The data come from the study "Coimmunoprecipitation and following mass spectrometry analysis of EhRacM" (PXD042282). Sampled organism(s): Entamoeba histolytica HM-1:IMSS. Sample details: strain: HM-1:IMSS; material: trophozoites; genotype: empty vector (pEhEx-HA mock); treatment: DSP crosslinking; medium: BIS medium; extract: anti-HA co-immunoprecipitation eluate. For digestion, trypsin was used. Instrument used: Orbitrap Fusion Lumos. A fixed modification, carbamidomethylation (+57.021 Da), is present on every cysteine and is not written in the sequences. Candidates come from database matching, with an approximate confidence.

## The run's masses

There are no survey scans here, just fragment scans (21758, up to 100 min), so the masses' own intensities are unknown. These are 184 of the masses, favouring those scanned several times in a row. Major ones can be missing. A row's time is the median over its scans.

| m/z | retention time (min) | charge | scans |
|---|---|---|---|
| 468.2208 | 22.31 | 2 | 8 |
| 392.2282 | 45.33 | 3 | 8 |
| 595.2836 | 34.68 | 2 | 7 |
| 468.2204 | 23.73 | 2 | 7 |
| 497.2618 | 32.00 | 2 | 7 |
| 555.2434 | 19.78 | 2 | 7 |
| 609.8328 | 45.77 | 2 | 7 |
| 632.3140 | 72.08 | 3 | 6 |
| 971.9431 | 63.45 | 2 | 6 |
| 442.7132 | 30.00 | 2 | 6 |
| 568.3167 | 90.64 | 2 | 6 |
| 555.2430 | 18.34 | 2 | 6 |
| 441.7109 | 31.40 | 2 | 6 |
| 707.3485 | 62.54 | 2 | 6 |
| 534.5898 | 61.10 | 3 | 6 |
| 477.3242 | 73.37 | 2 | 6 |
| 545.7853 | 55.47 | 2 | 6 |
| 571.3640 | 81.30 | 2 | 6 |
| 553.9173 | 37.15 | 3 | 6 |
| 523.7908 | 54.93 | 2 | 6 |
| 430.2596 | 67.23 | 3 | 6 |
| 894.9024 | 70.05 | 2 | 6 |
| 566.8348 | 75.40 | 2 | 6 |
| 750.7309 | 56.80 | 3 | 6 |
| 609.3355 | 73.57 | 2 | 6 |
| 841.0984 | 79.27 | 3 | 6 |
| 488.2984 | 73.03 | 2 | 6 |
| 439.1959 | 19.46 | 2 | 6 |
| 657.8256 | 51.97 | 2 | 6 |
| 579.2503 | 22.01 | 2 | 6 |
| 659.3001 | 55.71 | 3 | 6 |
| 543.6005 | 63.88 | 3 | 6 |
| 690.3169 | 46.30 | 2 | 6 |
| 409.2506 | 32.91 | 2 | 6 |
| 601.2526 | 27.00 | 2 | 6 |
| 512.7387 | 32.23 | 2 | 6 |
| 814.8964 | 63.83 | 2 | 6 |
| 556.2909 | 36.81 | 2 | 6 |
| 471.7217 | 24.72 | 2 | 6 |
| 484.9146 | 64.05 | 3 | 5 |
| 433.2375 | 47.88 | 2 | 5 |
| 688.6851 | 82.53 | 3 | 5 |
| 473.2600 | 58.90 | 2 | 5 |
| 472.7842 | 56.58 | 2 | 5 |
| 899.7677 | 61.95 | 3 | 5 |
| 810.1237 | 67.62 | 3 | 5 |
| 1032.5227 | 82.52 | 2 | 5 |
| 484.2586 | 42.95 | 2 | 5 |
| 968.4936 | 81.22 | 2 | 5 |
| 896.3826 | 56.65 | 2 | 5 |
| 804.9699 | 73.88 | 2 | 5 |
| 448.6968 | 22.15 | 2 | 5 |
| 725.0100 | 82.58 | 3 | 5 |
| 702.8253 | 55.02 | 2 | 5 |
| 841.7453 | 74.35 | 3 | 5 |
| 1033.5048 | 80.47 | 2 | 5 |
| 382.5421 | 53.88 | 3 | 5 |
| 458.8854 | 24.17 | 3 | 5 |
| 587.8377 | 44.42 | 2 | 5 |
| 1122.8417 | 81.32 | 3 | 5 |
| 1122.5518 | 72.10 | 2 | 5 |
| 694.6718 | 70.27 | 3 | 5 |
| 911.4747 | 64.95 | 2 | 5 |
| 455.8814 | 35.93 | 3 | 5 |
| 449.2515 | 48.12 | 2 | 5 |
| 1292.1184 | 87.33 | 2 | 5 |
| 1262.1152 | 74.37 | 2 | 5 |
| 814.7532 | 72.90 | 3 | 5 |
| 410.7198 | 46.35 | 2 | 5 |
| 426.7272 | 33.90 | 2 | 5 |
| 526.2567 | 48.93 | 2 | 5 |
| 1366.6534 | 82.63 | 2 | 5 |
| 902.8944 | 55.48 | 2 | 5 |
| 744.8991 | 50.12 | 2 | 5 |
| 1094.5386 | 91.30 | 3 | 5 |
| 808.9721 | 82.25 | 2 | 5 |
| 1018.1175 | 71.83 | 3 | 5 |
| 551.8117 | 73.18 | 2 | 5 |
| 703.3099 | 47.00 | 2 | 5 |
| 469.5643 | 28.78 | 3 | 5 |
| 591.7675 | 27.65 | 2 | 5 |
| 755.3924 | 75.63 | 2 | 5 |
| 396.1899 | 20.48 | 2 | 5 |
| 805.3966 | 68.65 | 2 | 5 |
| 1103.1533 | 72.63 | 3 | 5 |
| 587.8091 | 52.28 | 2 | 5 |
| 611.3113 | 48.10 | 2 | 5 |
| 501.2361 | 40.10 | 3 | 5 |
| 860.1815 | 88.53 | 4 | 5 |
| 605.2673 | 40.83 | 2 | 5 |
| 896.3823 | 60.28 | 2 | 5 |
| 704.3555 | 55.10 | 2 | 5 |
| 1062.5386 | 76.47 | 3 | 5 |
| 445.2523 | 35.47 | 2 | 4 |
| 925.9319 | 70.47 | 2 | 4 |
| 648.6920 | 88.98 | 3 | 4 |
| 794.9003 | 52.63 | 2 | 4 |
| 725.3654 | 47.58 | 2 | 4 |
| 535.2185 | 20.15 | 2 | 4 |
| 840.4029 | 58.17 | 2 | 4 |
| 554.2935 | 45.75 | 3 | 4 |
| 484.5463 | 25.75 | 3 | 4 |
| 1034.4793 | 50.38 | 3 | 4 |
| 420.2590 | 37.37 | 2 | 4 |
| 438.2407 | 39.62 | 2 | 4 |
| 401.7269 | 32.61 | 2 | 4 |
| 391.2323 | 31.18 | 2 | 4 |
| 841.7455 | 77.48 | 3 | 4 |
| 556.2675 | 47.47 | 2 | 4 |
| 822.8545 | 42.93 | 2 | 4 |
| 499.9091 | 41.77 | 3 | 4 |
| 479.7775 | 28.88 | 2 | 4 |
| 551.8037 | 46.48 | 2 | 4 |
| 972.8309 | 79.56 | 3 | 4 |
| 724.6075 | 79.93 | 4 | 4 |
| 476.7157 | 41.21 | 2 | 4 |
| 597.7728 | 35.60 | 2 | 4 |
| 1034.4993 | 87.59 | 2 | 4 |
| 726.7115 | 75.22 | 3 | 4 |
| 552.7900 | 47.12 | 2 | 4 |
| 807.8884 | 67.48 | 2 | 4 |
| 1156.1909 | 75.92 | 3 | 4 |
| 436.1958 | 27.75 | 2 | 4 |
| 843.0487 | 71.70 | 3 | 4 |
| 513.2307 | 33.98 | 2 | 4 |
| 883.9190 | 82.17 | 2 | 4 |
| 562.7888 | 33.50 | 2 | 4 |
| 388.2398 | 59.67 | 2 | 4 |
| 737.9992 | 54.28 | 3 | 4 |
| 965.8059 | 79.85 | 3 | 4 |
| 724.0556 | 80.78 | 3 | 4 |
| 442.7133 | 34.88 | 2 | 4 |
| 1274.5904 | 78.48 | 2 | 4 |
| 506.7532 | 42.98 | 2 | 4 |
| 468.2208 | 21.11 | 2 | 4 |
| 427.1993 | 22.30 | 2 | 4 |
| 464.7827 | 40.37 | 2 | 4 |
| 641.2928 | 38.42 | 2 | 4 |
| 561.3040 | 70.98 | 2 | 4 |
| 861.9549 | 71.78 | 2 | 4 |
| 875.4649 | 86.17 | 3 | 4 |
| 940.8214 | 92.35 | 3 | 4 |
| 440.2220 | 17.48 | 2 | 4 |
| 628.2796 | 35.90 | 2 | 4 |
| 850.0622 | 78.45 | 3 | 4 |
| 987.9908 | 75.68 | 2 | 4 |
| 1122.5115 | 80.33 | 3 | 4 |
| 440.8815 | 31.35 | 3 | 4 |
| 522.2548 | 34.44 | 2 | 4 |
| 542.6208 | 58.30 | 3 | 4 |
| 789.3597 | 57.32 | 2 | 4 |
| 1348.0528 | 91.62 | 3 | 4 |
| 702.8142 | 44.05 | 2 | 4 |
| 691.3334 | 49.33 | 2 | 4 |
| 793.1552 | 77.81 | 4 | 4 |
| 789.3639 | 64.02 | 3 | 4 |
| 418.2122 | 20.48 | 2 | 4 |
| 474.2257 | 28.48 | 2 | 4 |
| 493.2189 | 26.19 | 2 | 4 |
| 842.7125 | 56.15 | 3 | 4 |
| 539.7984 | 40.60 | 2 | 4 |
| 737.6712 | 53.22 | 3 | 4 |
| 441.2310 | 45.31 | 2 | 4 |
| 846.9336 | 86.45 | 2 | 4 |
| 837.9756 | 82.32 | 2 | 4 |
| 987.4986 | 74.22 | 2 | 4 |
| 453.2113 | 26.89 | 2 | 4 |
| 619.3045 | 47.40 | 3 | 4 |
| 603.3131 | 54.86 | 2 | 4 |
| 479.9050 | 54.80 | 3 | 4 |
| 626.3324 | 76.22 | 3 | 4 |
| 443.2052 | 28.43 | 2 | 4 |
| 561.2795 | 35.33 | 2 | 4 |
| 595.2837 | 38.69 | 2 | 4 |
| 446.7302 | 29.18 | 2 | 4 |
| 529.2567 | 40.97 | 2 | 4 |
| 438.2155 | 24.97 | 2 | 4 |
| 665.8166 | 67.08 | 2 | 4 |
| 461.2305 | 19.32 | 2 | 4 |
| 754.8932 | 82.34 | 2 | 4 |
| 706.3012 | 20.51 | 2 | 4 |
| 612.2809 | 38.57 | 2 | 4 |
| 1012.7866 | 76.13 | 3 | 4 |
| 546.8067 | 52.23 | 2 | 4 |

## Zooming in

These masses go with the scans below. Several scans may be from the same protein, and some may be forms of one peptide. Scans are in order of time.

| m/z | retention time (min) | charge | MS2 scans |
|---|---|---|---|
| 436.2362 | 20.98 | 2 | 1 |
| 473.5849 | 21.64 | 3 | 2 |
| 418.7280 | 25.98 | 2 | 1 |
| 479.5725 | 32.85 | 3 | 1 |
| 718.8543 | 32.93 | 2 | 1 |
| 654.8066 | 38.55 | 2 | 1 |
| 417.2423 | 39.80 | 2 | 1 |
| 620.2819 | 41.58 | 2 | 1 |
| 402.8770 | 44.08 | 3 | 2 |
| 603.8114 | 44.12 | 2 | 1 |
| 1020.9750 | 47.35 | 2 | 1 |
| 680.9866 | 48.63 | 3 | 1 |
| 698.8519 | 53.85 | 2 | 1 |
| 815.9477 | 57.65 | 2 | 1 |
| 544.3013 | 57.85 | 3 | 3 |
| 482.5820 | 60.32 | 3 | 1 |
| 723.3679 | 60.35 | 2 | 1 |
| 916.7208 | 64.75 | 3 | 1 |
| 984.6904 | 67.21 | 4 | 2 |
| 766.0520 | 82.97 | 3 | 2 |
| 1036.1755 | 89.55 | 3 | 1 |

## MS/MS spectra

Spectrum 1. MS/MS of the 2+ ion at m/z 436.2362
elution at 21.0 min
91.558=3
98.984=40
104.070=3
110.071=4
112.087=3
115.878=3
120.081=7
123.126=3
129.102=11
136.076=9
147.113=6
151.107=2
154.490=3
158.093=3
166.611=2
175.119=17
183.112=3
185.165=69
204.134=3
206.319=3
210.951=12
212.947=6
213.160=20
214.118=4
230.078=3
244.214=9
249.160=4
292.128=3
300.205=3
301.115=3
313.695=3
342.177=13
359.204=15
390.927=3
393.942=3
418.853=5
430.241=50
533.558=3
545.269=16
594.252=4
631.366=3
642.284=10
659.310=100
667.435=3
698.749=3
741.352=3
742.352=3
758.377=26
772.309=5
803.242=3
Assigned peaks:
mz,ion
112.087,immonium R-NH3
158.093,y1-NH3
175.119,y1
185.165,a2
213.160,b2
214.118,VN internal
230.078,ND internal
301.115,NDA internal
342.177,y3-NH3
359.204,y3
430.241,y4
545.269,y5
642.284,y6-NH3
659.310,y6
741.352,y7-NH3
758.377,y7
Potential peptides:
  IVNDAPSR	firm
Source protein: PH domain-containing protein (EHI_127250, B1N2U3)

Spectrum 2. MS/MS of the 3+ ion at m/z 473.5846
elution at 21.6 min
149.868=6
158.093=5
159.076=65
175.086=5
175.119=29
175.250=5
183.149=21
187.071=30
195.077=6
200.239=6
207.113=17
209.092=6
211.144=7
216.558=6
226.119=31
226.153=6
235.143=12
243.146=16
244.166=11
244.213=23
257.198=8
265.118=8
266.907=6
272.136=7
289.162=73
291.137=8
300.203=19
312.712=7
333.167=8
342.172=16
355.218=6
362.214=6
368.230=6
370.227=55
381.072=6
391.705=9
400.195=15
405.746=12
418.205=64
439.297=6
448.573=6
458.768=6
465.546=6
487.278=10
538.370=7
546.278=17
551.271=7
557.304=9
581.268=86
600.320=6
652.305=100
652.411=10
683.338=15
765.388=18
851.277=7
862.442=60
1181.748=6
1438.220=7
Assigned peaks:
mz,ion
158.093,y1-NH3
159.076,a2
175.119,y1
183.149,PI-CO internal
187.071,b2
211.144,PI internal
226.153,KP internal
243.146,NK internal
257.198,KK internal
272.136,y3-NH3
289.162,y3
291.137,y5^2
400.195,y4-H2O
418.205,y4
557.304,b5
581.268,y5
652.305,y6
765.388,y7
862.442,y8
Potential peptides:
  GENKKPIAYEGGR	firm
Source protein: protein disulfide-isomerase (EHI_071590, C4MB38)

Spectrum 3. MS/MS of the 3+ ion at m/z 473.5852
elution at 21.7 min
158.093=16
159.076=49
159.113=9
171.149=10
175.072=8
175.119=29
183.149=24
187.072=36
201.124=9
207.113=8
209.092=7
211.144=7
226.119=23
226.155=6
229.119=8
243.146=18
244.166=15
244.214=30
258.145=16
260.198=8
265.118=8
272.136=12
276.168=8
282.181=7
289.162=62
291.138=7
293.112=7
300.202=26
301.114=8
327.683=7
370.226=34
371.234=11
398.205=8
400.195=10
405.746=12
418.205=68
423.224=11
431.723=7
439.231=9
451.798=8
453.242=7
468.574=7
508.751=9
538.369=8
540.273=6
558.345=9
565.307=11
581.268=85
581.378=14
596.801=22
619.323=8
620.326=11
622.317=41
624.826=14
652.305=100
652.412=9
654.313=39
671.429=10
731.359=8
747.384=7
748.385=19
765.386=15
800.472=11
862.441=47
Same precursor as scan 2 and at about the same time. Shared peaks include that scan's y1, y3, y4, y5, y5^2, y6, y7 and y8.
Assigned peaks:
mz,ion
158.093,y1-NH3
159.076,a2
175.119,y1
183.149,PI-CO internal
187.072,b2
211.144,PI internal
226.155,KP internal
243.146,NK internal
265.118,YE-CO internal
272.136,y3-NH3
282.181,PIA internal
289.162,y3
291.138,y5^2
293.112,YE internal
301.114,b3
327.683,b6^2
400.195,y4-H2O
418.205,y4
431.723,y8^2
540.273,b5-NH3
581.268,y5
652.305,y6
747.384,y7-H2O
765.386,y7
862.441,y8
Potential peptides:
  GENKKPIAYEGGR	firm
Source protein: protein disulfide-isomerase (EHI_071590, C4MB38)

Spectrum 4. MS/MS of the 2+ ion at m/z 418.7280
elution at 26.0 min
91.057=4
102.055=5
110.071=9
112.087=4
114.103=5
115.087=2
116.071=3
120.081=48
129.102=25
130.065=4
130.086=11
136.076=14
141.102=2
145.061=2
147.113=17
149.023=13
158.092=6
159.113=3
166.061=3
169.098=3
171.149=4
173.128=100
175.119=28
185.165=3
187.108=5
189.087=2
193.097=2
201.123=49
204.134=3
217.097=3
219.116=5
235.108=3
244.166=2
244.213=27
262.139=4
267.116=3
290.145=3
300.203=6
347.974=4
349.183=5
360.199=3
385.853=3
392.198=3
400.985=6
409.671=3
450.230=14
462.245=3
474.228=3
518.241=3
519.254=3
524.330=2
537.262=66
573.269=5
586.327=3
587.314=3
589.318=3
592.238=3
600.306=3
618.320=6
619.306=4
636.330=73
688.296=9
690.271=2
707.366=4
Assigned peaks:
mz,ion
112.087,immonium R-NH3
158.092,y1-NH3
159.113,VS-CO internal
169.098,VS-H2O internal
173.128,a2
175.119,y1
187.108,VS internal
189.087,ST internal
201.123,b2
349.183,y3
450.230,y4
519.254,y5-H2O
537.262,y5
618.320,y6-H2O
619.306,y6-NH3
636.330,y6
Potential peptides:
  SLVSTSSR	firm
Source protein: PH domain-containing protein (EHI_127250, B1N2U3)

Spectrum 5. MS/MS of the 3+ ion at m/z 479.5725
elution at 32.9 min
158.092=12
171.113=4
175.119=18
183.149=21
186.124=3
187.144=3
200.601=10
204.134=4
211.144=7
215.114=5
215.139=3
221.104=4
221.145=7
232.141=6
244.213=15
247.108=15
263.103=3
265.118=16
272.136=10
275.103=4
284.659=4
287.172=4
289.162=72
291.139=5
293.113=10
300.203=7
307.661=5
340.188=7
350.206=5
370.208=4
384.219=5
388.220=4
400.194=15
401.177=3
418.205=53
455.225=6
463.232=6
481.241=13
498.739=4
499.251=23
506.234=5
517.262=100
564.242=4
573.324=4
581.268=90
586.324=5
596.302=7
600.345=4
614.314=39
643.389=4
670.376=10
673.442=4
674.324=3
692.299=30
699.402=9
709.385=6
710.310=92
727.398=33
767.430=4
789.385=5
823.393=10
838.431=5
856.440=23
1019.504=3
Assigned peaks:
mz,ion
158.092,y1-NH3
175.119,y1
183.149,PI-CO internal
186.124,b2
200.601,y4-H2O^2
211.144,PI internal
215.114,y2-NH3
232.141,y2
265.118,EY-CO internal
272.136,y3-NH3
275.103,EY-H2O internal
287.172,b3
289.162,y3
291.139,y5^2
293.113,EY internal
307.661,b6^2
340.188,EPI internal
370.208,b4-H2O
388.220,b4
400.194,y4-H2O
401.177,y4-NH3
418.205,y4
499.251,b5-H2O
517.262,b5
564.242,y5-NH3
581.268,y5
596.302,b6-H2O
614.314,b6
692.299,y6-H2O
699.402,a7
709.385,b7-H2O
710.310,y6
727.398,b7
823.393,y7
838.431,b8-H2O
856.440,b8
1019.504,b9
Potential peptides:
  KGTTEPIEYEGGR	firm
Source protein: protein disulfide-isomerase (EHI_071590, C4MB38)

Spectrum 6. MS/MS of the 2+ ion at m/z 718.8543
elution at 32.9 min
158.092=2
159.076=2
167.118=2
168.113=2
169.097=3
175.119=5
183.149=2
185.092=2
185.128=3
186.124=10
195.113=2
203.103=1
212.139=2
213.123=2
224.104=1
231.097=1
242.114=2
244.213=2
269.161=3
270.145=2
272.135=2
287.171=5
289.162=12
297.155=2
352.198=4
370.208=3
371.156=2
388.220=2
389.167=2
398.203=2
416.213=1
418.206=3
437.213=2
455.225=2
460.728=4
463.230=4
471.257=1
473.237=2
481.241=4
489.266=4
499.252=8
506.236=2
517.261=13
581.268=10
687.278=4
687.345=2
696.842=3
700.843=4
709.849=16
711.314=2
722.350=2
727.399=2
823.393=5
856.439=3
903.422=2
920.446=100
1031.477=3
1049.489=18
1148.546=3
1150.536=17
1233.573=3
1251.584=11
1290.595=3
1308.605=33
Same neutral mass as scan 5, at another charge and at about the same time. The peaks in common include scan 5's b5, b7, b8, y1, y3, y4, y5 and y7.
Assigned peaks:
mz,ion
158.092,y1-NH3
159.076,GT internal
168.113,b2-H2O
169.097,b2-NH3
175.119,y1
185.092,TT-H2O internal
186.124,b2
203.103,TT internal
231.097,TE internal
269.161,b3-H2O
270.145,b3-NH3
272.135,y3-NH3
287.171,b3
289.162,y3
370.208,b4-H2O
388.220,b4
389.167,GTTE internal
418.206,y4
460.728,y8^2
489.266,a5
499.252,b5-H2O
517.261,b5
581.268,y5
709.849,precursor-H2O^2
727.399,b7
823.393,y7
856.439,b8
903.422,y8-NH3
920.446,y8
1031.477,y9-H2O
1049.489,y9
1148.546,b10
1150.536,y10
1233.573,y11-H2O
1251.584,y11
1290.595,y12-H2O
1308.605,y12
Potential peptides:
  KGTTEPIEYEGGR	firm
Source protein: protein disulfide-isomerase (EHI_071590, C4MB38)

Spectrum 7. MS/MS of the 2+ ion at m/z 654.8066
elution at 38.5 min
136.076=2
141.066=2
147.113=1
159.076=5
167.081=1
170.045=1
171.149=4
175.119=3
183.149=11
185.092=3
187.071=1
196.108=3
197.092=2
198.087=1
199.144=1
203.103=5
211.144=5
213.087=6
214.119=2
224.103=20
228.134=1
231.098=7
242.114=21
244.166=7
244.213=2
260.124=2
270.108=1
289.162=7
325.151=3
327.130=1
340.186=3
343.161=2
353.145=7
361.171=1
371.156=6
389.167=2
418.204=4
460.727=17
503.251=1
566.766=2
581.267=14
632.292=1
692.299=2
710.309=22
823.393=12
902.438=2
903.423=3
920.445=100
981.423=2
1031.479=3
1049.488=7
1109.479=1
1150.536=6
Against scan 6, the neutral mass is about 128.10 Da lighter. The peaks in common include scan 6's y3, y4, y5, y7, y8, y8^2, y9 and y10. Moved by the same mass: scan 6's b3 to 159.076 (b2 here), b4 to 260.124 (b3 here), b5 to 389.167 (b4 here).
Assigned peaks:
mz,ion
136.076,immonium Y
141.066,b2-H2O
159.076,b2
175.119,y1
183.149,PI-CO internal
185.092,TT-H2O internal
187.071,EG internal
203.103,TT internal
211.144,PI internal
213.087,TE-H2O internal
231.098,TE internal
242.114,b3-H2O
260.124,b3
289.162,y3
340.186,EPI internal
361.171,a4
371.156,b4-H2O
389.167,b4
418.204,y4
460.727,y8^2
503.251,PIEY internal
566.766,y10-H2O^2
581.267,y5
632.292,PIEYE internal
692.299,y6-H2O
710.309,y6
823.393,y7
902.438,y8-H2O
903.423,y8-NH3
920.445,y8
1031.479,y9-H2O
1049.488,y9
1150.536,y10
Potential peptides:
  GTTEPIEYEGGR	firm
Source protein: protein disulfide-isomerase (EHI_071590, C4MB38)

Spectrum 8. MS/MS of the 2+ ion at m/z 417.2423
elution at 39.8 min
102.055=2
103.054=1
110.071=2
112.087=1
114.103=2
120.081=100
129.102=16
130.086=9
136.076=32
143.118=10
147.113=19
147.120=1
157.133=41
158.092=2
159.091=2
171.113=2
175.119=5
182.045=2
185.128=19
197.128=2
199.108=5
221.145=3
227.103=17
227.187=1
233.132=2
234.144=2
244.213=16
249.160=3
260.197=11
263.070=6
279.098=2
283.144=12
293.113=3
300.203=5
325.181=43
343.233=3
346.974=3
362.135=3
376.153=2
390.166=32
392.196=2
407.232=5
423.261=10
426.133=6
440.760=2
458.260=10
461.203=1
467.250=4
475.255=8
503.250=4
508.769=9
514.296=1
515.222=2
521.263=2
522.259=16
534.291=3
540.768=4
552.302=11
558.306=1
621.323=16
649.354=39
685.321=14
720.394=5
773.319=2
Assigned peaks:
mz,ion
102.055,immonium E
129.102,y1-H2O
130.086,y1-NH3
136.076,immonium Y
147.113,y1
157.133,a2
185.128,b2
260.197,y2
325.181,y5^2
390.166,PEY internal
423.261,y3
461.203,APEY internal
503.250,PEYI internal
534.291,y4-H2O
552.302,y4
649.354,y5
720.394,y6
Potential peptides:
  LAPEYIK	firm
Source protein: protein disulfide-isomerase (EHI_071590, C4MB38)

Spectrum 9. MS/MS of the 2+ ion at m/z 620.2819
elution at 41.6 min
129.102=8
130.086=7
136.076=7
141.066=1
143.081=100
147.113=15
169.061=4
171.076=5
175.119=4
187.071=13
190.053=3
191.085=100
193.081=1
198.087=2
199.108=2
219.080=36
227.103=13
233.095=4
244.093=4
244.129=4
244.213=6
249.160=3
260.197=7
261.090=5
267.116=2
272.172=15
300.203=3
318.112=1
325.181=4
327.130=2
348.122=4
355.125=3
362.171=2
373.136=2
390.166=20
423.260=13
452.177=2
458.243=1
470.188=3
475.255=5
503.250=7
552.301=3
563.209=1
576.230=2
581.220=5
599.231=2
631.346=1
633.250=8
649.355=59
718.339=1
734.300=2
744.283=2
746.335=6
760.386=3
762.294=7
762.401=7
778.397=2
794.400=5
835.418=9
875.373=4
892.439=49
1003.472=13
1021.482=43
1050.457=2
Assigned peaks:
mz,ion
129.102,y1-H2O
130.086,y1-NH3
136.076,immonium Y
147.113,y1
169.061,EG-H2O internal
187.071,EG internal
191.085,a2
199.108,EP-CO internal
219.080,b2
227.103,EP internal
233.095,ME-CO internal
244.093,EGG internal
260.197,y2
261.090,ME internal
318.112,MEG internal
325.181,y5^2
348.122,b3
373.136,EGGE internal
390.166,PEY internal
423.260,y3
503.250,PEYI internal
552.301,y4
631.346,y5-H2O
649.355,y5
760.386,y6-H2O
778.397,y6
835.418,y7
892.439,y8
1003.472,y9-H2O
1021.482,y9
Potential peptides:
  SMEGGEPEYIK	firm
Source protein: Elongation factor 1-alpha (EHI_011210, P31018)

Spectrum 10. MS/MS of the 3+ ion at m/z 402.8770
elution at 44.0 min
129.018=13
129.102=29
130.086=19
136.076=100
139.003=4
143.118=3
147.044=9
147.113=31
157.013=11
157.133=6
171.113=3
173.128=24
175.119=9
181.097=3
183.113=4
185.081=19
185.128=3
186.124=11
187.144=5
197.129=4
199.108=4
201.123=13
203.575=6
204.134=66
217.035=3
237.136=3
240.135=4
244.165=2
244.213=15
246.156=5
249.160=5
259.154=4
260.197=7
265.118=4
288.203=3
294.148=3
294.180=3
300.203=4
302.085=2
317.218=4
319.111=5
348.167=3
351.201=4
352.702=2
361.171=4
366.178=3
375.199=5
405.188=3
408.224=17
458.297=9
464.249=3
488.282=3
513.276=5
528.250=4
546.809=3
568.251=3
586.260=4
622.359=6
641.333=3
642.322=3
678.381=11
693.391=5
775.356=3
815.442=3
Assigned peaks:
mz,ion
129.102,y1-H2O
130.086,y1-NH3
136.076,immonium Y
147.113,y1
260.197,y2
265.118,a2
348.167,EVH-H2O internal
366.178,EVH internal
408.224,y7^2
458.297,y4
513.276,y9-H2O^2
568.251,b5-H2O
586.260,b5
678.381,y6
815.442,y7
Potential peptides:
  YEVHGYPTLK	firm
Source protein: protein disulfide-isomerase (EHI_071590, C4MB38)

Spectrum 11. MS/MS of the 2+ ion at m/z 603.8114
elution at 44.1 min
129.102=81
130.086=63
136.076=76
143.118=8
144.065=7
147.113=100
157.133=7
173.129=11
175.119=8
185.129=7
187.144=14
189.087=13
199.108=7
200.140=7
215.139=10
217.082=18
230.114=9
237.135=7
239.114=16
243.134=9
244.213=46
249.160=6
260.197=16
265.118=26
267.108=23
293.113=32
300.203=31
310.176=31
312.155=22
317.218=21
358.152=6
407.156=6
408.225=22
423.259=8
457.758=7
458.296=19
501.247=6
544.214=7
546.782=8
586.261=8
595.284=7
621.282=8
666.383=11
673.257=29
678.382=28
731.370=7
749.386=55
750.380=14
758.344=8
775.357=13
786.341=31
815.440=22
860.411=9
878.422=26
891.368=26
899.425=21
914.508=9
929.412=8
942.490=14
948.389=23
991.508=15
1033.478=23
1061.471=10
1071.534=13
The same neutral mass as scan 10, in a different charge state and at about the same time. The peaks in common include scan 10's b5, y1, y2, y4, y6, y7 and y7^2.
Assigned peaks:
mz,ion
129.102,y1-H2O
130.086,y1-NH3
136.076,immonium Y
147.113,y1
260.197,y2
265.118,a2
293.113,b2
358.152,HGY internal
408.225,y7^2
457.758,y8^2
458.296,y4
586.261,b5
678.382,y6
815.440,y7
914.508,y8
929.412,b8-H2O
Potential peptides:
  YEVHGYPTLK	firm
Source protein: protein disulfide-isomerase (EHI_071590, C4MB38)
Looks chimeric with: HEYNELLYK (2+, m/z 604.80): b2 267.108, y2 310.176, y3 423.259, b4 544.214, b5 673.257, b6 786.341, b7 899.425, y7 942.490, y8 1071.534

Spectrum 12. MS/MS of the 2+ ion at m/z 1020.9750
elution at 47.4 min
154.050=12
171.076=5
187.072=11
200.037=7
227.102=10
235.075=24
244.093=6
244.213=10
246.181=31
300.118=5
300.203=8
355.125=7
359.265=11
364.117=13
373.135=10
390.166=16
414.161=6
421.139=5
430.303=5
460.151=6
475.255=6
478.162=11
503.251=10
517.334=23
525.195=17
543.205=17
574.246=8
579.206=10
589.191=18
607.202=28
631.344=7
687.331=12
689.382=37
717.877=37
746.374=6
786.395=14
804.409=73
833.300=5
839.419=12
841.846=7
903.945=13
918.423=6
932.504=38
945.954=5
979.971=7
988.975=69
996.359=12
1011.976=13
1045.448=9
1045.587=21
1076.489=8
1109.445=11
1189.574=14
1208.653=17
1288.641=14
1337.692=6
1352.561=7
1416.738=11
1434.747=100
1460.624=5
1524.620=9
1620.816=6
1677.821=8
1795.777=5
Assigned peaks:
mz,ion
171.076,b2-CH4SO
187.072,EG internal
227.102,EP internal
235.075,b2
244.093,EGG internal
246.181,y2
300.118,b3-CH4SO
359.265,y3
364.117,b3
373.135,EGGE internal
390.166,PEY internal
414.161,b5-CH4SO
421.139,b4
430.303,y4
460.151,b5-H2O
478.162,b5
503.251,PEYI internal
517.334,y5
543.205,b6-CH4SO
579.206,a6
589.191,b6-H2O
607.202,b6
631.344,PEYIK internal
689.382,y7
717.877,y13^2
746.374,PEYIKN[Deamidated] internal
786.395,y8-H2O
804.409,y8
833.300,b8
839.419,y16^2
841.846,b16^2
903.945,y17^2
932.504,y9
988.975,precursor-CH4SO^2
996.359,b9
1011.976,precursor-H2O^2
1045.448,b10-CH4SO
1045.587,y10
1109.445,b10
1208.653,y11
1337.692,y12
1352.561,b12
1416.738,y13-H2O
1434.747,y13
1460.624,b14-CH4SO
1524.620,b14
1620.816,y15
1677.821,y16
1795.777,b17
Potential peptides:
  SM[Oxidation]EGGEPEYIKN[Deamidated]GDSALVK	firm
Source protein: Elongation factor 1-alpha (EHI_011210, P31018)

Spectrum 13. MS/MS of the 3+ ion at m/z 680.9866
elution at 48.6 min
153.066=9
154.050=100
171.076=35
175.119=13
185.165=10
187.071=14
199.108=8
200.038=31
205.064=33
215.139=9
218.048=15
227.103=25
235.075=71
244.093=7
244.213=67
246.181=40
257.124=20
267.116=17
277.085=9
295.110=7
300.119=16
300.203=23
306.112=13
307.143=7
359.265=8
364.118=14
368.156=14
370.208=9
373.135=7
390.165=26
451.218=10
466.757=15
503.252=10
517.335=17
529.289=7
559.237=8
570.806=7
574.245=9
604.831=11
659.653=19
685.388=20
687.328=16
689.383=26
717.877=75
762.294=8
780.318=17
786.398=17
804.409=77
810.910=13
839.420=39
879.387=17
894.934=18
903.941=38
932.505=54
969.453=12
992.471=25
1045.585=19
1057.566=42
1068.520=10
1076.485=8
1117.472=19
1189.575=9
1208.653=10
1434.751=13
The same neutral mass as scan 12, at another charge. Shared peaks include scan 12's y8, y9, y10, y11, y13, y13^2, y16^2 and y17^2.
Assigned peaks:
mz,ion
171.076,b2-CH4SO
187.071,EG internal
199.108,EP-CO internal
227.103,EP internal
235.075,b2
244.093,EGG internal
246.181,y2
277.085,M[Oxidation]E internal
300.119,b3-CH4SO
359.265,y3
364.118,b3
373.135,EGGE internal
390.165,PEY internal
466.757,y9^2
503.252,PEYI internal
517.335,y5
604.831,y11^2
659.653,precursor-CH4SO^3
689.383,y7
717.877,y13^2
786.398,y8-H2O
804.409,y8
810.910,y15^2
839.420,y16^2
894.934,y17-H2O^2
903.941,y17^2
932.505,y9
1045.585,y10
1208.653,y11
1434.751,y13
Potential peptides:
  SM[Oxidation]EGGEPEYIKN[Deamidated]GDSALVK	firm
Source protein: Elongation factor 1-alpha (EHI_011210, P31018)

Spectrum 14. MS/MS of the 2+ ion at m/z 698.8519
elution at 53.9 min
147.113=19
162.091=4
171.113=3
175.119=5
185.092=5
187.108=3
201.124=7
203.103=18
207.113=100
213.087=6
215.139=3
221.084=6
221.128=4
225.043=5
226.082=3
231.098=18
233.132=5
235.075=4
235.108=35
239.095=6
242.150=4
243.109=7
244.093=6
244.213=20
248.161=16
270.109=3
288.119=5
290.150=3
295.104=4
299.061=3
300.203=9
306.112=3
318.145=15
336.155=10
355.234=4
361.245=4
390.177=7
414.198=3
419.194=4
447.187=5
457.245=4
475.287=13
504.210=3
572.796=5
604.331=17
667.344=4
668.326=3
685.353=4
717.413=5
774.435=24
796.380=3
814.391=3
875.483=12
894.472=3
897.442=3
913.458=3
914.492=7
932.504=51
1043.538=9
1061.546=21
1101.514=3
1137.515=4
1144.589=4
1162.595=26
Assigned peaks:
mz,ion
147.113,y1
171.113,GI internal
203.103,TE-CO internal
207.113,a2
213.087,TE-H2O internal
215.139,IT internal
226.082,EN-H2O internal
231.098,TE internal
235.108,b2
244.093,EN internal
248.161,y2
270.109,TEG-H2O internal
288.119,TEG internal
318.145,b3-H2O
336.155,b3
361.245,y3
414.198,GIEN internal
447.187,b4-H2O
475.287,y4
504.210,b5-H2O
572.796,y11-H2O^2
604.331,y5
717.413,y6
774.435,y7
875.483,y8
914.492,y9-H2O
932.504,y9
1043.538,y10-H2O
1061.546,y10
1144.589,y11-H2O
1162.595,y11
Potential peptides:
  SFTEGTGIENITK	firm
Source protein: PH domain-containing protein (EHI_127250, B1N2U3)

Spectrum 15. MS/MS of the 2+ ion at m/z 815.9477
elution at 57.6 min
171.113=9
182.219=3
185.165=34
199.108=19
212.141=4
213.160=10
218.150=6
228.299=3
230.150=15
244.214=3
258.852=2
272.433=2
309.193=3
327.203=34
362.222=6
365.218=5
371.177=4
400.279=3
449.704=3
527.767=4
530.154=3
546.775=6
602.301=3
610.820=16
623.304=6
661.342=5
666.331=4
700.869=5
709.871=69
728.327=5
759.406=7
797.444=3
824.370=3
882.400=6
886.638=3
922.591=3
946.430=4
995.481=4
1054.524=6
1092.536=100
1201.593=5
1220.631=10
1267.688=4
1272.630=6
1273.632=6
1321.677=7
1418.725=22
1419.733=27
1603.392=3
Assigned peaks:
mz,ion
171.113,PT-CO internal
185.165,a2
199.108,PT internal
212.141,TK-H2O internal
213.160,b2
218.150,y2
230.150,TK internal
309.193,PTK-H2O internal
327.203,PTK internal
365.218,y3
371.177,PLC internal
546.775,y9^2
602.301,y10-NH3^2
610.820,y10^2
623.304,y5
661.342,y11^2
700.869,y12-H2O^2
709.871,y12^2
728.327,PLCVEE internal
759.406,y13^2
882.400,y7
995.481,y8
1092.536,y9
1220.631,y10
1321.677,y11
1418.725,y12
1419.733,y12 isotope
Potential peptides:
  IVPTKPLCVEEFAK	firm
Source protein: Elongation factor 1-alpha (EHI_011210, P31018)

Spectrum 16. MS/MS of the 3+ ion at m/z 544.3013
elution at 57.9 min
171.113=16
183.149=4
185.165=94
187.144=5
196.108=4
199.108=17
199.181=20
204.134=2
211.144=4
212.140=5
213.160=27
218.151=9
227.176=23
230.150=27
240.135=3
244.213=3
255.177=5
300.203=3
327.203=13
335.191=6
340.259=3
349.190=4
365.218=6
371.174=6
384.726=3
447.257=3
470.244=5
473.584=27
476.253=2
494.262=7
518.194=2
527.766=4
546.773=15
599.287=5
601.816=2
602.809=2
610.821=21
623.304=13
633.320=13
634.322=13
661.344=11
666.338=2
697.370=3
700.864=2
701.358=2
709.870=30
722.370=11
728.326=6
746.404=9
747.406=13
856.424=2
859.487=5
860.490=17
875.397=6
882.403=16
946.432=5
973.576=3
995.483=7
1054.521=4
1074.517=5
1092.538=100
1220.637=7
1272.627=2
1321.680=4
Same neutral mass as scan 15, in a different charge state and at about the same time. The peaks in common include scan 15's y8, y9, y9^2, y10, y10^2, y11, y11^2 and y12^2.
Assigned peaks:
mz,ion
171.113,PT-CO internal
183.149,PL-CO internal
185.165,a2
199.108,PT internal
211.144,PL internal
212.140,TK-H2O internal
213.160,b2
218.151,y2
230.150,TK internal
327.203,PTK internal
365.218,y3
371.174,PLC internal
470.244,PLCV internal
473.584,y12^3
476.253,y4-H2O
494.262,y4
518.194,CVEE internal
546.773,y9^2
599.287,PLCVE internal
601.816,y10-H2O^2
610.821,y10^2
623.304,y5
661.344,y11^2
697.370,PTKPLC internal
700.864,y12-H2O^2
701.358,y12-NH3^2
709.870,y12^2
722.370,y6
728.326,PLCVEE internal
882.403,y7
995.483,y8
1092.538,y9
1220.637,y10
1321.680,y11
Potential peptides:
  IVPTKPLCVEEFAK	firm
Source protein: Elongation factor 1-alpha (EHI_011210, P31018)
Looks chimeric with: ILIIGESGVGK (2+, m/z 543.33): y2 204.134, b2 227.176, b3 340.259, y5 447.257, y7 633.320, y8 746.404, y9 859.487

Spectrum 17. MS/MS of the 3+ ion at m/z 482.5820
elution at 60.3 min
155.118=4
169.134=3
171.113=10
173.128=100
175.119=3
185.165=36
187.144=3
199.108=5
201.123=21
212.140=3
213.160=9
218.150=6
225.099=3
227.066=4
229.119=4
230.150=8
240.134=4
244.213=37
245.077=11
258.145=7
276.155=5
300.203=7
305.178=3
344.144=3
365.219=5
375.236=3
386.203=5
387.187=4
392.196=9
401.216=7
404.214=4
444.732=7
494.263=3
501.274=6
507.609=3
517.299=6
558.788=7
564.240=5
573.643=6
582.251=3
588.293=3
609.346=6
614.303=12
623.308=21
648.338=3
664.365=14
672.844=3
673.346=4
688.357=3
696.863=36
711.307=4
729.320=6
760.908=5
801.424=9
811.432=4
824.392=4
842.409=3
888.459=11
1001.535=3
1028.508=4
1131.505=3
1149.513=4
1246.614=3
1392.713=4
Assigned peaks:
mz,ion
173.128,a2
201.123,b2
225.099,SH internal
227.066,ED-H2O internal
229.119,VE internal
245.077,ED internal
258.145,y2-H2O
276.155,y2
344.144,VED internal
386.203,y3-H2O
387.187,y3-NH3
401.216,y6^2
404.214,y3
444.732,y7^2
501.274,y8^2
517.299,y4
558.788,y9^2
614.303,y10-H2O^2
623.308,y10^2
664.365,y5
672.844,y11^2
673.346,y11^2 isotope
801.424,y6
888.459,y7
1001.535,y8
Potential peptides:
  TVEDLSHFIQEK	firm
Source protein: protein disulfide-isomerase (EHI_071590, C4MB38)

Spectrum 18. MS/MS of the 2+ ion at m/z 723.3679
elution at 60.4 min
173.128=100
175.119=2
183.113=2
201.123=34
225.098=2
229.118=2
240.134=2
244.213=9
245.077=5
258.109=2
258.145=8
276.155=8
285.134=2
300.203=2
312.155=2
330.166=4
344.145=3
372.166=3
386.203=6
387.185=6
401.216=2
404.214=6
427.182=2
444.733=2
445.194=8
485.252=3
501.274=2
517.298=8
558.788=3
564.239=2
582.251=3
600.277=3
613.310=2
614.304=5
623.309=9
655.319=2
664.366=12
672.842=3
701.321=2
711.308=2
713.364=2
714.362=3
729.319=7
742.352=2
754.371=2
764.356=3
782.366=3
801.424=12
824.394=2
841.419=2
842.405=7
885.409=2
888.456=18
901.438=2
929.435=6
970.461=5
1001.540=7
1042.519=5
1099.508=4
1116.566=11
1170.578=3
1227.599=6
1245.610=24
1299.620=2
The same neutral mass as scan 17, at another charge and at about the same time. The peaks in common include that scan's y6^2, y7, y7^2, y8, y8^2, y9^2, y10^2 and y11^2.
Assigned peaks:
mz,ion
173.128,a2
183.113,b2-H2O
201.123,b2
225.098,SH internal
229.118,VE internal
245.077,ED internal
258.109,QE internal
258.145,y2-H2O
276.155,y2
285.134,HF internal
312.155,b3-H2O
330.166,b3
344.145,VED internal
372.166,SHF internal
386.203,y3-H2O
387.185,y3-NH3
401.216,y6^2
404.214,y3
427.182,b4-H2O
444.733,y7^2
445.194,b4
485.252,LSHF internal
501.274,y8^2
517.298,y4
558.788,y9^2
614.304,y10-H2O^2
623.309,y10^2
664.366,y5
672.842,y11^2
714.362,precursor-H2O^2
754.371,a7
764.356,b7-H2O
782.366,b7
801.424,y6
888.456,y7
901.438,a8
929.435,b8
1001.540,y8
1042.519,b9
1116.566,y9
1170.578,b10
1227.599,y10-H2O
1245.610,y10
1299.620,b11
Potential peptides:
  TVEDLSHFIQEK	firm
Source protein: protein disulfide-isomerase (EHI_071590, C4MB38)

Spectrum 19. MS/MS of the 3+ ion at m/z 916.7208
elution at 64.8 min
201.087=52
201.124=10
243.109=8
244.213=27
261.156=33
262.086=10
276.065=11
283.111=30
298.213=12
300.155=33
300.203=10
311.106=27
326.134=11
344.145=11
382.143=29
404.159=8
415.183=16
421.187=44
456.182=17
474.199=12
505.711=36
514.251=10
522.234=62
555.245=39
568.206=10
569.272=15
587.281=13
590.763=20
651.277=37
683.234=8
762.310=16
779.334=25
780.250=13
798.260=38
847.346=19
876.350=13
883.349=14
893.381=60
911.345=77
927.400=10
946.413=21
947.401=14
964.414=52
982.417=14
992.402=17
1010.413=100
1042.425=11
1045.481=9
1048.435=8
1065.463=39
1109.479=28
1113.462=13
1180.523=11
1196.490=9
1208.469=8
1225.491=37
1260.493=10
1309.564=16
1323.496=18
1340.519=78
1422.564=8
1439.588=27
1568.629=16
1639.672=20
Assigned peaks:
mz,ion
201.087,AE internal
243.109,NQ internal
261.156,y2
262.086,CT internal
276.065,DC internal
283.111,a2
300.155,VAE internal
311.106,b2
344.145,DDL internal
382.143,b3
404.159,y3-NH3
415.183,AEVD internal
421.187,y3
474.199,y8-NH3^2
522.234,y4
568.206,b5
651.277,y5
683.234,b6
762.310,y6-NH3
779.334,y6
780.250,b7-H2O
798.260,b7
847.346,b8-CH4SO
876.350,y7-NH3
883.349,a8
893.381,y7
911.345,b8
946.413,y8-H2O
964.414,y8
982.417,a9
992.402,b9-H2O
1010.413,b9
1045.481,b10-CH4SO
1048.435,y9-NH3
1065.463,y9
1109.479,b10
1180.523,b11
1208.469,y10-NH3
1225.491,y10
1309.564,b12
1323.496,y11-NH3
1340.519,y11
1422.564,y12-NH3
1439.588,y12
1568.629,y13
1639.672,y14
Potential peptides:
  M[Oxidation]YAGEDDLVVAEVDCTANQETCNK	firm
Source protein: protein disulfide-isomerase (EHI_071590, C4MB38)

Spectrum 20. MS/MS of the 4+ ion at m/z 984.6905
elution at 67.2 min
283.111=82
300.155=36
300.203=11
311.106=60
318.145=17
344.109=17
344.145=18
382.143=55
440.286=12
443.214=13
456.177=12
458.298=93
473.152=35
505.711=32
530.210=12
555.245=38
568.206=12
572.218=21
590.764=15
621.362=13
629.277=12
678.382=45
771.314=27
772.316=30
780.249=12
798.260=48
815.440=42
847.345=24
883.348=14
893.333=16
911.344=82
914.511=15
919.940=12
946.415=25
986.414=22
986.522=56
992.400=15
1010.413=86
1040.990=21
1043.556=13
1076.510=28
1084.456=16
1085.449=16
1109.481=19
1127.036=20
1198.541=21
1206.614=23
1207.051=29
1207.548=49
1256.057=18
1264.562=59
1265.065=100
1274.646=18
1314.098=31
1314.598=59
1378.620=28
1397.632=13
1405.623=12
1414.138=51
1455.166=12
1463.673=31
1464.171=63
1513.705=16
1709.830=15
Relative to scan 19, this peptide measures about 1187.59 Da heavier. Shared peaks include scan 19's b2, b3, b5, b7, b8, b9 and b10. Moved by the same mass: that scan's y4 to 1709.830 (y14 here).
Assigned peaks:
mz,ion
283.111,a2
300.155,VAE internal
311.106,b2
318.145,b3-CH4SO
344.145,DDL internal
382.143,b3
440.286,y4-H2O
443.214,DDLV internal
458.298,y4
568.206,b5
621.362,y5
678.382,y6
780.249,b7-H2O
798.260,b7
815.440,y7
847.345,b8-CH4SO
883.348,a8
893.333,b8-H2O
911.344,b8
914.511,y8
919.940,y15^2
946.415,b9-CH4SO
992.400,b9-H2O
1010.413,b9
1040.990,y17^2
1043.556,y9
1076.510,y18^2
1109.481,b10
1127.036,y19^2
1198.541,y20-NH3^2
1206.614,y10
1207.051,y20^2
1207.548,y20^2 isotope
1256.057,y21-NH3^2
1264.562,y21^2
1265.065,y21^2 isotope
1314.098,y22^2
1314.598,y22^2 isotope
1378.620,y23^2
1405.623,y24-NH3^2
1414.138,y24^2
1455.166,y25-NH3^2
1463.673,y25^2
1464.171,y25^2 isotope
1709.830,y14
Potential peptides:
  M[Oxidation]YAGEDDLVVAEVDCTANQETCNKYEVHGYPTLK	firm
Source protein: protein disulfide-isomerase (EHI_071590, C4MB38)

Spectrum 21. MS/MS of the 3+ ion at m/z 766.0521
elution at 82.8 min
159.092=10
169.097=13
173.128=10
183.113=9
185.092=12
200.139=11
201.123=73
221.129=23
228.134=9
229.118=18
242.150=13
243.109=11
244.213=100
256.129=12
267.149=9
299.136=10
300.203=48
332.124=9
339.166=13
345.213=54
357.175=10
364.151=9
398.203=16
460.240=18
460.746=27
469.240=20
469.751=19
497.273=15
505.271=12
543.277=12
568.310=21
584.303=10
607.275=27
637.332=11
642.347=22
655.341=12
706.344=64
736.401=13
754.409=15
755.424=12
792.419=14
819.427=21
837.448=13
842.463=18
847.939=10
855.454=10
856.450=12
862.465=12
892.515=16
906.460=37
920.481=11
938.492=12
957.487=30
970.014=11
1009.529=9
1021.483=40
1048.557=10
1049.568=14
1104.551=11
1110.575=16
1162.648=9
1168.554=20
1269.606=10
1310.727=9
Assigned peaks:
mz,ion
169.097,b2
173.128,VT-CO internal
183.113,VT-H2O internal
185.092,PS internal
201.123,VT internal
228.134,a3
256.129,b3
299.136,PSN internal
345.213,y3
364.151,TFD internal
398.203,PSNV internal
460.240,y4
469.240,b5
497.273,PSNVV internal
543.277,y5-CH4SO
568.310,b6
584.303,PSNVVS internal
607.275,y5
637.332,b7-H2O
642.347,y6-CH4SO
655.341,b7
706.344,y6
736.401,b8-H2O
754.409,b8
819.427,y7
837.448,b9-H2O
842.463,y8-CH4SO
855.454,b9
906.460,y8
938.492,b10-H2O
957.487,y9-CH4SO
1009.529,b11-H2O
1021.483,y9
1104.551,y21-NH3^2
1110.575,b12-H2O
1168.554,y10
1269.606,y11
Potential peptides:
  APSNVVSVTTATFDSIVM[Oxidation]DPTK	firm
Source protein: protein disulfide-isomerase (EHI_071590, C4MB38)

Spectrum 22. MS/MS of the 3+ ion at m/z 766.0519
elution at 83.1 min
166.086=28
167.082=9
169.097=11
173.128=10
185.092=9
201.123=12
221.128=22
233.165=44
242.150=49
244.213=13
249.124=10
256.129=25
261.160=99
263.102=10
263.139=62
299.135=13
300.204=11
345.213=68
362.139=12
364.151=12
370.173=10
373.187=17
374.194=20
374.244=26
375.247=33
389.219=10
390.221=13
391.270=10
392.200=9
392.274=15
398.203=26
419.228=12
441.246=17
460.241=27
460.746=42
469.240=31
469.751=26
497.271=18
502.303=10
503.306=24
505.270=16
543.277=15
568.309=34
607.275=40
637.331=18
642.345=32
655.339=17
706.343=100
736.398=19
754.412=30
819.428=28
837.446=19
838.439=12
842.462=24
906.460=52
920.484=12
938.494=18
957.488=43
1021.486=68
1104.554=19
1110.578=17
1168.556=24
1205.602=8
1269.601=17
The same precursor as scan 21 and at about the same time. Shared peaks include scan 21's y4, y5, y6, y7, y8, y9, y10 and y11.
Assigned peaks:
mz,ion
167.082,PS-H2O internal
169.097,b2
173.128,VT-CO internal
185.092,PS internal
201.123,VT internal
221.128,TF-CO internal
249.124,TF internal
256.129,b3
263.102,FD internal
299.135,PSN internal
345.213,y3
362.139,VM[Oxidation]D internal
364.151,TFD internal
370.173,b4
398.203,PSNV internal
441.246,a5
460.241,y4
469.240,b5
497.271,PSNVV internal
543.277,y5-CH4SO
568.309,b6
607.275,y5
637.331,b7-H2O
642.345,y6-CH4SO
655.339,b7
706.343,y6
736.398,b8-H2O
754.412,b8
819.428,y7
837.446,b9-H2O
842.462,y8-CH4SO
906.460,y8
938.494,b10-H2O
957.488,y9-CH4SO
1021.486,y9
1104.554,y10-CH4SO
1110.578,b12-H2O
1168.556,y10
1205.602,y11-CH4SO
1269.601,y11
Potential peptides:
  APSNVVSVTTATFDSIVM[Oxidation]DPTK	firm
Source protein: protein disulfide-isomerase (EHI_071590, C4MB38)

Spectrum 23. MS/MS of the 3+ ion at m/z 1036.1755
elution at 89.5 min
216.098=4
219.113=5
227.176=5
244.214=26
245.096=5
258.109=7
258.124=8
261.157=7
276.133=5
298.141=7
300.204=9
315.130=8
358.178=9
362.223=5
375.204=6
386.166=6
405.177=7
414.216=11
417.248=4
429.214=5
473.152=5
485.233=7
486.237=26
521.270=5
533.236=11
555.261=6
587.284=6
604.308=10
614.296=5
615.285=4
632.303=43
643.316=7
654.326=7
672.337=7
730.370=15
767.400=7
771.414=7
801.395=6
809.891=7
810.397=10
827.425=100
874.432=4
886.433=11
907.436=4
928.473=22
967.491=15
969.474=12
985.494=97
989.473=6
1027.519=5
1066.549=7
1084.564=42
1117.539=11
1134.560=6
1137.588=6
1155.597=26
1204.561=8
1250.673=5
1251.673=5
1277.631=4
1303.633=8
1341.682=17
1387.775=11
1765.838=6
Assigned peaks:
mz,ion
216.098,QS internal
219.113,b2
245.096,PM[Oxidation] internal
258.109,EQ internal
258.124,b3-H2O
276.133,b3
315.130,GEQ internal
358.178,PM[Oxidation]L internal
386.166,AGEQ internal
405.177,b4
414.216,y7^2
417.248,y3
486.237,PM[Oxidation]LQ internal
533.236,b5
604.308,a6
614.296,b6-H2O
615.285,b6-NH3
632.303,b6
672.337,PM[Oxidation]LQSV internal
730.370,y6
810.397,y7-NH3
827.425,y7
928.473,y8
967.491,y9-H2O
985.494,y9
989.473,b9
1066.549,y10-H2O
1084.564,y10
1117.539,b10
1137.588,y11-H2O
1155.597,y11
1204.561,b11
1303.633,b12
1341.682,y12
1765.838,b16
Potential peptides:
  FAGEQVPM[Oxidation]LQSVVDTFWAVGTPPSEIER	firm
Source protein: PH domain-containing protein (EHI_127250, B1N2U3)

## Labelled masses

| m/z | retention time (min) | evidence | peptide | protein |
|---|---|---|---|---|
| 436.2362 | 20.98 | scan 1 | IVNDAPSR | PH domain-containing protein (B1N2U3) |
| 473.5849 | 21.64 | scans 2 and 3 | GENKKPIAYEGGR | protein disulfide-isomerase (C4MB38) |
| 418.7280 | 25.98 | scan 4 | SLVSTSSR | PH domain-containing protein (B1N2U3) |
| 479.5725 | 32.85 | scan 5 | KGTTEPIEYEGGR | protein disulfide-isomerase (C4MB38) |
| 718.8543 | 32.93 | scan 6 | KGTTEPIEYEGGR | protein disulfide-isomerase (C4MB38) |
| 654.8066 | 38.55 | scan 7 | GTTEPIEYEGGR | protein disulfide-isomerase (C4MB38) |
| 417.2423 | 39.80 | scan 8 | LAPEYIK | protein disulfide-isomerase (C4MB38) |
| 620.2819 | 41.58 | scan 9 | SMEGGEPEYIK | EHI_011210 |
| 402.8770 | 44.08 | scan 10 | YEVHGYPTLK | protein disulfide-isomerase (C4MB38) |
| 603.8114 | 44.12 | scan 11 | YEVHGYPTLK | protein disulfide-isomerase (C4MB38) |
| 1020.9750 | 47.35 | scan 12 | SM[Oxidation]EGGEPEYIKN[Deamidated]GDSALVK | EHI_011210 |
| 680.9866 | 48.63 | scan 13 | SM[Oxidation]EGGEPEYIKN[Deamidated]GDSALVK | EHI_011210 |
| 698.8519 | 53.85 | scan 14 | SFTEGTGIENITK | PH domain-containing protein (B1N2U3) |
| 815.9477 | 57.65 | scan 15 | IVPTKPLCVEEFAK | EHI_011210 |
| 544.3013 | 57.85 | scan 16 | IVPTKPLCVEEFAK | EHI_011210 |
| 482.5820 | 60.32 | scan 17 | TVEDLSHFIQEK | protein disulfide-isomerase (C4MB38) |
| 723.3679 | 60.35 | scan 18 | TVEDLSHFIQEK | protein disulfide-isomerase (C4MB38) |
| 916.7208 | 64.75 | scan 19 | M[Oxidation]YAGEDDLVVAEVDCTANQETCNK | protein disulfide-isomerase (C4MB38) |
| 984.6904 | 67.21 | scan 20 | M[Oxidation]YAGEDDLVVAEVDCTANQETCNKYEVHGYPTLK | protein disulfide-isomerase (C4MB38) |
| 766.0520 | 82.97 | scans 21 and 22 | APSNVVSVTTATFDSIVM[Oxidation]DPTK | protein disulfide-isomerase (C4MB38) |
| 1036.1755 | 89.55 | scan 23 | FAGEQVPM[Oxidation]LQSVVDTFWAVGTPPSEIER | PH domain-containing protein (B1N2U3) |

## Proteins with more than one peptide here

- Scans 1, 4, 14 and 23: 4 peptides of PH domain-containing protein (EHI_127250, B1N2U3). These scans cover residues 138-150, 198-225, 339-346 and 441-448 of its 590 residues.
- Scans 2, 3, 5, 6, 7, 8, 10, 11, 17, 18, 19, 20, 21 and 22: 9 peptides of protein disulfide-isomerase (EHI_071590, C4MB38). These scans cover residues 81-87, 130-154, 159-180, 207-240 and 245-257 of its 368 residues.
- Scans 9, 12, 13, 15 and 16: 3 peptides of Elongation factor 1-alpha (EHI_011210, P31018). These scans cover residues 372-404 of its 442 residues.